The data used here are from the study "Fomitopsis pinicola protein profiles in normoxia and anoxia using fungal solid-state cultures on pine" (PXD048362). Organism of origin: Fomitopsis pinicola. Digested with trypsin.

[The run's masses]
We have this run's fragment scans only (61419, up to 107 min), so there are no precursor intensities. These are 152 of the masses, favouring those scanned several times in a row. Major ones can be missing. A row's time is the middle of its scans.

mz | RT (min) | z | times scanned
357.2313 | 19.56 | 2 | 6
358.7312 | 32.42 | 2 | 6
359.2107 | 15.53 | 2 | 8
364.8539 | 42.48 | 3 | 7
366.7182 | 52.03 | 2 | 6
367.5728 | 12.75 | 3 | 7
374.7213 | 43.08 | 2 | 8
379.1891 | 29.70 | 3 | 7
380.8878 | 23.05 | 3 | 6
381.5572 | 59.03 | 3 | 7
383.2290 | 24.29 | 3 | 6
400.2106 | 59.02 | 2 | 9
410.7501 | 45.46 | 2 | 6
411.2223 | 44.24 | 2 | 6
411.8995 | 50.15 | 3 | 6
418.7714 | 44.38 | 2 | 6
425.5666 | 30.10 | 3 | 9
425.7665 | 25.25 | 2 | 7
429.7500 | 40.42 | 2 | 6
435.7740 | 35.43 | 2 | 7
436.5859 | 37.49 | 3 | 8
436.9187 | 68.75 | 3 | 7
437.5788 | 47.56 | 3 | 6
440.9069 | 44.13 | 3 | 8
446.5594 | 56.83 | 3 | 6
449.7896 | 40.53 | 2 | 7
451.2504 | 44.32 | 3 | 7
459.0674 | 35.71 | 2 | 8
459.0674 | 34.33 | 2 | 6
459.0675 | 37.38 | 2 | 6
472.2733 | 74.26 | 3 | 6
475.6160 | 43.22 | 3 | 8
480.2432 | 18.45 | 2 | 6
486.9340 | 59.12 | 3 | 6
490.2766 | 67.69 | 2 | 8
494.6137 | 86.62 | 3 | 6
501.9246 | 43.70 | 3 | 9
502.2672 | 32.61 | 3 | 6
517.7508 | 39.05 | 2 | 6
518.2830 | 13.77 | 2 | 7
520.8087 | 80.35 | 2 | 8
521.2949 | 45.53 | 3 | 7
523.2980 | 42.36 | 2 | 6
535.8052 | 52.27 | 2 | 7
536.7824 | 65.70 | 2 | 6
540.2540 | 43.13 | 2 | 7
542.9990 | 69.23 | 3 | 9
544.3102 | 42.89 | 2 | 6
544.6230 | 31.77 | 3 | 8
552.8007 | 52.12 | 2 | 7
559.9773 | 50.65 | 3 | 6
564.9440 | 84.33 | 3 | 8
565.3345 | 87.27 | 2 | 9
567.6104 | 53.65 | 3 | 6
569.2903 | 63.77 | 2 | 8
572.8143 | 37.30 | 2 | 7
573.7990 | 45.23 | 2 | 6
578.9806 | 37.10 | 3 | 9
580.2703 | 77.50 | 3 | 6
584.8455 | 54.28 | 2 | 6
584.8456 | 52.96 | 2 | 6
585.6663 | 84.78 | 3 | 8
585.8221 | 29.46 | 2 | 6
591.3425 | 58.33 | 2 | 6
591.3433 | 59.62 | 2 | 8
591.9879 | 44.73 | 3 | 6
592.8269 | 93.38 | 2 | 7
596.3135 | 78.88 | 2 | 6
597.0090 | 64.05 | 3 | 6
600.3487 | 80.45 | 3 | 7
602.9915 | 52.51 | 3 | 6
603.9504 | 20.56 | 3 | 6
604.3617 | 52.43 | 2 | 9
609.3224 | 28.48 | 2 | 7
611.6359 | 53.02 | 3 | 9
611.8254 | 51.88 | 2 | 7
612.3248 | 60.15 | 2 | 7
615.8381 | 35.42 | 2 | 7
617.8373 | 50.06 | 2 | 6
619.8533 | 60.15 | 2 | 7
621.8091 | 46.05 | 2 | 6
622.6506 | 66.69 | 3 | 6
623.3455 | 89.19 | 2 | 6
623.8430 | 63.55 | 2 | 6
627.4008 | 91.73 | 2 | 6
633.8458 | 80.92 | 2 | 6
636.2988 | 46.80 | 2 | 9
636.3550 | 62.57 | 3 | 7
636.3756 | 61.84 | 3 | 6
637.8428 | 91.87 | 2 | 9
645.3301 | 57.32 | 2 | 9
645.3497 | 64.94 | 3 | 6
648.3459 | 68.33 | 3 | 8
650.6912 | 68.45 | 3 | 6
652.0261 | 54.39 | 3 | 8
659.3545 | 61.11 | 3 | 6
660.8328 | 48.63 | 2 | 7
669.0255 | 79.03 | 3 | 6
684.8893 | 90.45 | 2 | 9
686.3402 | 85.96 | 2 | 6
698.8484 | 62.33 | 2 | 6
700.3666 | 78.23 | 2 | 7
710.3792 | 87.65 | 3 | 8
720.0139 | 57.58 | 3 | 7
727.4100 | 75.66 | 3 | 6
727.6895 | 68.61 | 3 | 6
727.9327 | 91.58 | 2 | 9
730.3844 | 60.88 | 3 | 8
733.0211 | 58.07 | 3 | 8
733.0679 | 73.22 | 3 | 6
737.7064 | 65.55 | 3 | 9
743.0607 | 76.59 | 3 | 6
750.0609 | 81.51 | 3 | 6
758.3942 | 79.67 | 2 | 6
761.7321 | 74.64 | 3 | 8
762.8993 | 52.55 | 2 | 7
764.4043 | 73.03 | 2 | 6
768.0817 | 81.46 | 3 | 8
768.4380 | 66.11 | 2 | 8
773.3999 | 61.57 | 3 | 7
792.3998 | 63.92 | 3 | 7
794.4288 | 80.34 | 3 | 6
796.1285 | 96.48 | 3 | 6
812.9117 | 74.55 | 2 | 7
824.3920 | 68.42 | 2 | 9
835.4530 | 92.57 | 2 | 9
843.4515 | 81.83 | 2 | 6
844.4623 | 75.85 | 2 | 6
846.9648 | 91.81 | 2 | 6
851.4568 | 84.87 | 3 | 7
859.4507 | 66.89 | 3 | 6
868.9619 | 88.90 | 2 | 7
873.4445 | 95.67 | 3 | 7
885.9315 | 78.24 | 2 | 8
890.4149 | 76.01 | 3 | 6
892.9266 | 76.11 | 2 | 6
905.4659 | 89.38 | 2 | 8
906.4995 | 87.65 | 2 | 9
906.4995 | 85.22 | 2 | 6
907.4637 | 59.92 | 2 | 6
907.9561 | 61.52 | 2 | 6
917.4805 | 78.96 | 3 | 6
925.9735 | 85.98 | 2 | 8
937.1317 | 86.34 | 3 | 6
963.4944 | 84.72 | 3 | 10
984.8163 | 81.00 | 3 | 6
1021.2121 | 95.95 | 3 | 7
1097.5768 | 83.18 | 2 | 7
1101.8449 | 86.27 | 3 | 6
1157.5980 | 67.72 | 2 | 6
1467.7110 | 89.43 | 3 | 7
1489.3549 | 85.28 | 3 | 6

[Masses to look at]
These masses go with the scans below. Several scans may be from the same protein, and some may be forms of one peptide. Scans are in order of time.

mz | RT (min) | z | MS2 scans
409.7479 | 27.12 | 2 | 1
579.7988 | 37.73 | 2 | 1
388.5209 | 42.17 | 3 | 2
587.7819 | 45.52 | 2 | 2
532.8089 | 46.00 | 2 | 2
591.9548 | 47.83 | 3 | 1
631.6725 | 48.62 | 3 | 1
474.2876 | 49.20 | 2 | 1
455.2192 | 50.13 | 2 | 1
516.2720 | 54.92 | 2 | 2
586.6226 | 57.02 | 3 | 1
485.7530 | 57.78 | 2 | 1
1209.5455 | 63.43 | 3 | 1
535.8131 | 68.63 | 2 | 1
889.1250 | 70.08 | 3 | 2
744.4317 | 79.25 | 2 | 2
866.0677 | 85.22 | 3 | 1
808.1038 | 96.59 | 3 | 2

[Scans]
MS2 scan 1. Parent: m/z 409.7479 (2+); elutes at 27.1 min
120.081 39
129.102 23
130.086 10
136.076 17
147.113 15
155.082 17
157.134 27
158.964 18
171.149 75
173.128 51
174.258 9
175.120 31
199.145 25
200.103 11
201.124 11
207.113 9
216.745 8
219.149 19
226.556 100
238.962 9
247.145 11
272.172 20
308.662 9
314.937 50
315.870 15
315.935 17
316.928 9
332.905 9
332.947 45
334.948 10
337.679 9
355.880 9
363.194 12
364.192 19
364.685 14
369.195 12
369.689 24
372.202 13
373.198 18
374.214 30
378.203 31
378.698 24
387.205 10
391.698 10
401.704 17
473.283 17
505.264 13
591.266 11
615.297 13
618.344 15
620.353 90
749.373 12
Best match: unidentified

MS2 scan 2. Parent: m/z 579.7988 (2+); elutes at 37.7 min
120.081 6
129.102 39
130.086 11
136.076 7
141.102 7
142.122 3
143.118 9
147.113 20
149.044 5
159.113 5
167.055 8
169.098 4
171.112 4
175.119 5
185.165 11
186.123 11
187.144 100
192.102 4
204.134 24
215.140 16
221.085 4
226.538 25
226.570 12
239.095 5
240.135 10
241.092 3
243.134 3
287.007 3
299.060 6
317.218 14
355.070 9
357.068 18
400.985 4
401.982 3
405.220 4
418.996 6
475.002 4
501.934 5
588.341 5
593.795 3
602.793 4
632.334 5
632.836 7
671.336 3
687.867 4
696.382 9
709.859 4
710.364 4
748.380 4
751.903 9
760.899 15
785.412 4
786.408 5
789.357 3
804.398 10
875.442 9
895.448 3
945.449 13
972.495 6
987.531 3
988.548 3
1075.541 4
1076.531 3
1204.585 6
Best match: SVPASGEVWAR
Est. probability: 65%
From: U4/U6 snRNA-associated-splicing factor PRP24 (FOMPIDRAFT_1024621, S8E4X2, Fomitopsis schrenkii), if the peptide is right
What each peak is:
175.12,y1
804.40,y7
875.44,y8
972.50,y9
169.10,b2-H2O
895.45,b9-H2O
159.11,a2

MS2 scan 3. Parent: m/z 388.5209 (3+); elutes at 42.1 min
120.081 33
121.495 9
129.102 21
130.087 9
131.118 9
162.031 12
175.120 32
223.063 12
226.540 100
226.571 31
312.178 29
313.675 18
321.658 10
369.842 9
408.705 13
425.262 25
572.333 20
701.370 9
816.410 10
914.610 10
Best match: none found

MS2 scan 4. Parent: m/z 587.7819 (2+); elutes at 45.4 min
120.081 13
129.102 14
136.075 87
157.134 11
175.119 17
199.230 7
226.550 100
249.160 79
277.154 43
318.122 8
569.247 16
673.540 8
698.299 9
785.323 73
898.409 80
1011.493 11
Best match: YLISEAYC(cam)R
Est. probability: 99%
From: Eukaryotic translation initiation factor 3 subunit E (INT6, S8FJG6, Fomitopsis schrenkii)
What each peak is:
175.12,y1
569.25,y4
698.30,y5
785.32,y6
898.41,y7
1011.49,y8
277.15,b2
318.12,y2-NH3
249.16,a2
136.08,Imm-Y

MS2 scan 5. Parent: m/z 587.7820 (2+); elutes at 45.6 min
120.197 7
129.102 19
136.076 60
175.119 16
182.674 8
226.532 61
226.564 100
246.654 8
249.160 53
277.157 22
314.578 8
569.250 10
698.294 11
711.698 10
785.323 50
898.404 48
The same precursor as scan 4 and at about the same time. Shared peaks include scan 4's b2, y1, y4, y5, y6 and y7.
Best match: YLISEAYC(cam)R
Est. probability: 99%
From: Eukaryotic translation initiation factor 3 subunit E (INT6, S8FJG6, Fomitopsis schrenkii)
What each peak is:
175.12,y1
569.25,y4
698.29,y5
785.32,y6
898.40,y7
277.16,b2
249.16,a2
136.08,Imm-Y

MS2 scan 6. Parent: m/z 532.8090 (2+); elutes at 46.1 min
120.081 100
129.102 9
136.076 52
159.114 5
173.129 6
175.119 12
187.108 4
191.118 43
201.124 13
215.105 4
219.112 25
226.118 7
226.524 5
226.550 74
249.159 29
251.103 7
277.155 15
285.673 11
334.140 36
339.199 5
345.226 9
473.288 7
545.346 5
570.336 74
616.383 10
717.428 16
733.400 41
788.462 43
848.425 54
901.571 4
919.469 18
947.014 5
Best match: YLATAAVLSR
Est. probability: 99%
From: Eukaryotic translation initiation factor 3 subunit E (INT6, S8FJG6, Fomitopsis schrenkii)
What each peak is:
175.12,y1
545.35,y5
616.38,y6
717.43,y7
788.46,y8
277.16,b2
249.16,a2
136.08,Imm-Y
Another precursor seems to contribute: FADYPQLGR/2 at m/z 533.77, with b2 219.11, b3 334.14, y3 345.23, y4 473.29, y5 570.34, y6 733.40, y7 848.43, y8 919.47

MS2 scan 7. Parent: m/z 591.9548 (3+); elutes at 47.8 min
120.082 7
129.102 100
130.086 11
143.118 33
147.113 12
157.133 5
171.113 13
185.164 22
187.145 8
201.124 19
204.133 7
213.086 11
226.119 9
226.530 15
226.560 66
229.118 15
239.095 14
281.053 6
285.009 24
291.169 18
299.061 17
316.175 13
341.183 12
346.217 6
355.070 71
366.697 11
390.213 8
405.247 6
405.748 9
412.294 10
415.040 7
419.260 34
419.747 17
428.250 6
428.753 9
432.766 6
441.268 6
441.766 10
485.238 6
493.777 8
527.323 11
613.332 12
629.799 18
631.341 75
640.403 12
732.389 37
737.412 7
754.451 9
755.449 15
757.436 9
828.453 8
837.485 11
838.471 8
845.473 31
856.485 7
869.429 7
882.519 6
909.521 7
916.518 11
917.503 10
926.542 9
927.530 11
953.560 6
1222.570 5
Best match: VLSTDPDLTM(ox)SAHWGK
Est. probability: 90%
From: Eukaryotic translation initiation factor 3 subunit E (INT6, S8FJG6, Fomitopsis schrenkii)
What each peak is:
147.11,y1
204.13,y2
390.21,y3
629.80,y11++
129.10,y1-H2O
130.09,y1-NH3
869.43,y8-CH4SO
185.16,a2
Another precursor seems to contribute: GLKLDLNTALTPDKGSK/3 at m/z 591.00, with b2 171.11, y3 291.17, b4 412.29, y4 419.26, b5 527.32, y6 631.34, b6 640.40, y7 732.39, b7 754.45, y8 845.47

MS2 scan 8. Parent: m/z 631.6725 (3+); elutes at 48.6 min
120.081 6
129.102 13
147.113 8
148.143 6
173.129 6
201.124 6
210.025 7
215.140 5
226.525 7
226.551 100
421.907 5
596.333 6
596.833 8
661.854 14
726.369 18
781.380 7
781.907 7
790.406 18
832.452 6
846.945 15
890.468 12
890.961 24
Best match: ISIQEMPERAPAGQLPR
Est. probability: 90%
From: DNA replication licensing factor MCM3 (FOMPIDRAFT_154174, S8EM26, Fomitopsis schrenkii)
What each peak is:
596.33,y11++
661.85,y12++
726.37,y13++
790.41,y14++
846.95,y15++
890.47,y16++
201.12,b2
173.13,a2
596.83,y11++ isotope

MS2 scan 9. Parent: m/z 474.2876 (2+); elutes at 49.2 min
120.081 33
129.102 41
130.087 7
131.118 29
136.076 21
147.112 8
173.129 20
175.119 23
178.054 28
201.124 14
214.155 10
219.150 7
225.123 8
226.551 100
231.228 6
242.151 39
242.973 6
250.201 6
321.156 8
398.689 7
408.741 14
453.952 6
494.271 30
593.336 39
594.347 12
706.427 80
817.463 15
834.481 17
Best match: IQLVGVYR
Est. probability: 99%
From: DNA replication licensing factor MCM3 (FOMPIDRAFT_154174, S8EM26, Fomitopsis schrenkii)
What each peak is:
175.12,y1
494.27,y4
593.34,y5
706.43,y6
834.48,y7
242.15,b2
321.16,y2-NH3
817.46,y7-NH3
225.12,b2-NH3
214.16,a2
136.08,Imm-Y

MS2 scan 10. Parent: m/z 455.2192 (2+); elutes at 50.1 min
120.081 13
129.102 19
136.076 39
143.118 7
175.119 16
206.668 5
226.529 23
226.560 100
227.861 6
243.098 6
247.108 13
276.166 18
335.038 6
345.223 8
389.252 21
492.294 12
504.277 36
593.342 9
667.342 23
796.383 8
Best match: (ac)-AEYDLTR
Est. probability: 99%
From: Eukaryotic translation initiation factor 3 subunit E (INT6, S8FJG6, Fomitopsis schrenkii)
What each peak is:
175.12,y1
276.17,y2
389.25,y3
504.28,y4
667.34,y5
796.38,y6
243.10,b2
136.08,Imm-Y

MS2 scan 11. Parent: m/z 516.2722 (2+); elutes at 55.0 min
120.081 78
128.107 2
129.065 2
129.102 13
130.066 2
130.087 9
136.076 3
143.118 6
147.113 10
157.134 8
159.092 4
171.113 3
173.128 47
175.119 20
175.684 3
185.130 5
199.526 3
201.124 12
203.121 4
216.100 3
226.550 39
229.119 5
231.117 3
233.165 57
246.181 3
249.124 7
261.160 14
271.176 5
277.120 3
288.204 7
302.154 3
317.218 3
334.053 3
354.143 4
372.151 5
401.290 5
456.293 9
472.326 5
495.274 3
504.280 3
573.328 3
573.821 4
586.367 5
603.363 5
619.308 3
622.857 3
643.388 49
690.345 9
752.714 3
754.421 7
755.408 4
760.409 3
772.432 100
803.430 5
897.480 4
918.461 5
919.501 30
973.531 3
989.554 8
Best match: IDIADLSER
Est. probability: 90%
From: Eukaryotic translation initiation factor 3 subunit E (INT6, S8FJG6, Fomitopsis schrenkii)
What each peak is:
175.12,y1
504.28,y4
619.31,y5
690.35,y6
803.43,y7
918.46,y8
229.12,b2
201.12,a2
Another precursor seems to contribute: LGMVGVNGSKFPAIR/3 at m/z 515.96, with b2 171.11, y2 288.20, b3 302.15, y4 456.29, y5 603.36, y9 989.55

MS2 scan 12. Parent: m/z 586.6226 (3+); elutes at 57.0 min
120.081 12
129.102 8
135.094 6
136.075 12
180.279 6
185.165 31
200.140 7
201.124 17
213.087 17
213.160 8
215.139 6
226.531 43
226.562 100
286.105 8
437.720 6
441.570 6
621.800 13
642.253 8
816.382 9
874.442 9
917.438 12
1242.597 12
Best match: VLSTDPDLTMSAHWGK
Est. probability: 90%
From: Eukaryotic translation initiation factor 3 subunit E (INT6, S8FJG6, Fomitopsis schrenkii)
What each peak is:
816.38,y7
917.44,y8
1242.60,y11
621.80,y11++
213.16,b2
129.10,y1-H2O
185.17,a2

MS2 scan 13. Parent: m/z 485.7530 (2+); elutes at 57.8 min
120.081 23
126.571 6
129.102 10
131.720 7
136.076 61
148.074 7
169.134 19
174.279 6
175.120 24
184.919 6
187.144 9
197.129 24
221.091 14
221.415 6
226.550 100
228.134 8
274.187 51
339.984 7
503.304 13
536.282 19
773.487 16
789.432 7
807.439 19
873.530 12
Best match: YGTIFDVR
Est. probability: 99%
From: U4/U6 snRNA-associated-splicing factor PRP24 (FOMPIDRAFT_1024621, S8E4X2, Fomitopsis schrenkii)
What each peak is:
175.12,y1
274.19,y2
536.28,y4
807.44,y7
221.09,b2
789.43,y7-H2O
120.08,Imm-F
136.08,Imm-Y

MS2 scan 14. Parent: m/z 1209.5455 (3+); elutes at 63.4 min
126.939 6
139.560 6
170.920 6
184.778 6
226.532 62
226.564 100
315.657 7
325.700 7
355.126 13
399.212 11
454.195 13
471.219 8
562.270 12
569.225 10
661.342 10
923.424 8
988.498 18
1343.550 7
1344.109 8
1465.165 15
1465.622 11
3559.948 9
Best match: QGADVDIGANPSAEDQDEGVEDGAAQVNNVVYSHR
Est. probability: 60%
From: Translationally-controlled tumor protein homolog (FOMPIDRAFT_1022332, S8EHU9, Fomitopsis schrenkii), if the peptide is right
What each peak is:
399.21,y3
562.27,y4
661.34,y5
988.50,y8
471.22,b5
355.13,b4-NH3
454.20,b5-NH3
569.23,b6-NH3
923.42,b10-H2O

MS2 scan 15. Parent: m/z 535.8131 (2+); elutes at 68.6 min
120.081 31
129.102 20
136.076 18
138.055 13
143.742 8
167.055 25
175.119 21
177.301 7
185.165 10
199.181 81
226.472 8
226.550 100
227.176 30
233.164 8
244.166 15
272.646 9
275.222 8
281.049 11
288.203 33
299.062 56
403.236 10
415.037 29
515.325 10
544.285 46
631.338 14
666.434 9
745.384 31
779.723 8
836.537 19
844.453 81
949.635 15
Best match: LIVNIDDLR
Est. probability: 99%
From: DNA replication licensing factor MCM3 (FOMPIDRAFT_154174, S8EM26, Fomitopsis schrenkii)
What each peak is:
175.12,y1
288.20,y2
631.34,y5
745.38,y6
844.45,y7
227.18,b2
199.18,a2

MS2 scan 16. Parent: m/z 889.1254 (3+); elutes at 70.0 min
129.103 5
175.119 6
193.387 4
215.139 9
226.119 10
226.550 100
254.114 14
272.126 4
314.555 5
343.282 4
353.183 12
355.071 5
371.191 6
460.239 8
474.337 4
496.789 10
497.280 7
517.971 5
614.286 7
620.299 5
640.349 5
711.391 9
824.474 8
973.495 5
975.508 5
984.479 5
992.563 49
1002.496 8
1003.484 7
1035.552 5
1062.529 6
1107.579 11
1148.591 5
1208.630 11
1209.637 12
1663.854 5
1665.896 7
Best match: SPSVPQFTSAPSASITDPALAQLHSR
Est. probability: 90%
From: Eukaryotic translation initiation factor 3 subunit E (INT6, S8FJG6, Fomitopsis schrenkii)
What each peak is:
175.12,y1
640.35,y5
711.39,y6
824.47,y7
992.56,y9
496.79,y9++
1107.58,y10
1208.63,y11
1663.85,y16
1035.55,y20++
272.13,b3
371.19,b4
1002.50,b10
254.11,b3-H2O
353.18,b4-H2O
984.48,b10-H2O
215.14,internal IT
226.12,internal PQ
1209.64,y11 isotope

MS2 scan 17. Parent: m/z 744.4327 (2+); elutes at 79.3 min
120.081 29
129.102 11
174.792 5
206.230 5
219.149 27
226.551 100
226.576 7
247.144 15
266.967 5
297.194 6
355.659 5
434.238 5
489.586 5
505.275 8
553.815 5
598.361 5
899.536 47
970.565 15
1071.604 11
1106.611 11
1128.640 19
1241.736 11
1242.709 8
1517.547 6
Best match: FVLGTAPLAIATTGR
Est. probability: 99%
From: DNA replication licensing factor MCM3 (FOMPIDRAFT_154174, S8EM26, Fomitopsis schrenkii)
What each peak is:
434.24,y4
505.28,y5
899.54,y9
970.57,y10
1071.60,y11
1128.64,y12
1241.74,y13
247.14,b2
219.15,a2
120.08,Imm-F

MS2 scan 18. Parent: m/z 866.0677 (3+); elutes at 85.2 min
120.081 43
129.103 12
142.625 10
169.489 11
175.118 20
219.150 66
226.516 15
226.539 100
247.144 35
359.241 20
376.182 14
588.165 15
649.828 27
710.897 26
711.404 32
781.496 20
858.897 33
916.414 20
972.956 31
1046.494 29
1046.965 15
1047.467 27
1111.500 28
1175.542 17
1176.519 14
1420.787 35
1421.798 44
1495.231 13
Best match: VFEEFLDSESDLYNYRDDIAR
Est. probability: 90%
From: DNA replication licensing factor MCM3 (FOMPIDRAFT_154174, S8EM26, Fomitopsis schrenkii)
What each peak is:
175.12,y1
359.24,y3
649.83,y10++
858.90,y14++
916.41,y15++
972.96,y16++
1046.49,y17++
1175.54,y19++
247.14,b2
376.18,b3
219.15,a2
120.08,Imm-F

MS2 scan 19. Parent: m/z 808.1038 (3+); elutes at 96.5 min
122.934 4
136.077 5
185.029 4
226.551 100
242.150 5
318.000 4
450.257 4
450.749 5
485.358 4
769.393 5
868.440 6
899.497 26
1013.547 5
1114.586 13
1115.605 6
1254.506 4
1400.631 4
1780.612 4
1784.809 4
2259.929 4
Best match: LQQEAQAVLDVITNPEVAQSLR
Est. probability: 90%
From: Eukaryotic translation initiation factor 3 subunit E (INT6, S8FJG6, Fomitopsis schrenkii)
What each peak is:
899.50,y8
450.26,y8++
1013.55,y9
1114.59,y10
242.15,b2
769.39,b7
868.44,b8

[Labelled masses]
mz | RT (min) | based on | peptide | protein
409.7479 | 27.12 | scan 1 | unassigned | -
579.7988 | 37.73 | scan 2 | SVPASGEVWAR (uncertain) | U4/U6 snRNA-associated-splicing factor PRP24 (S8E4X2), if the peptide is right
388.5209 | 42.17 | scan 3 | unassigned | -
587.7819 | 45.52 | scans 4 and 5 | YLISEAYC(cam)R | INT6
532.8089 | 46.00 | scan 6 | YLATAAVLSR | INT6
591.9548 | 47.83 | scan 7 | VLSTDPDLTM(ox)SAHWGK | INT6
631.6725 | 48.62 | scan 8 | ISIQEMPERAPAGQLPR | DNA replication licensing factor MCM3 (S8EM26)
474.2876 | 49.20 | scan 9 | IQLVGVYR | DNA replication licensing factor MCM3 (S8EM26)
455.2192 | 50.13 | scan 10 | (ac)-AEYDLTR | INT6
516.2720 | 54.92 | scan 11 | IDIADLSER | INT6
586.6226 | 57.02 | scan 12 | VLSTDPDLTMSAHWGK | INT6
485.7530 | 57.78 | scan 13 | YGTIFDVR | U4/U6 snRNA-associated-splicing factor PRP24 (S8E4X2)
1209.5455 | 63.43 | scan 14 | QGADVDIGANPSAEDQDEGVEDGAAQVNNVVYSHR (uncertain) | Translationally-controlled tumor protein homolog (S8EHU9), if the peptide is right
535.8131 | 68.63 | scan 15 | LIVNIDDLR | DNA replication licensing factor MCM3 (S8EM26)
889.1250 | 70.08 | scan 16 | SPSVPQFTSAPSASITDPALAQLHSR | INT6
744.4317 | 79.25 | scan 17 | FVLGTAPLAIATTGR | DNA replication licensing factor MCM3 (S8EM26)
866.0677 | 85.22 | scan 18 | VFEEFLDSESDLYNYRDDIAR | DNA replication licensing factor MCM3 (S8EM26)
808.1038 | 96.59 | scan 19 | LQQEAQAVLDVITNPEVAQSLR | INT6

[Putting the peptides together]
- Scans 4, 5, 6, 7, 10, 11, 12, 16 and 19: 7 peptides of Eukaryotic translation initiation factor 3 subunit E (INT6, S8FJG6, Fomitopsis schrenkii). These scans cover residues 2-8, 85-106, 155-170, 198-223, 267-276, 355-363 and 368-376 of its 462 residues.
- Scans 8, 9, 15, 17 and 18: 5 peptides of DNA replication licensing factor MCM3 (FOMPIDRAFT_154174, S8EM26, Fomitopsis schrenkii). These scans cover residues 20-40, 49-57, 205-221, 241-248 and 362-376 of its 836 residues.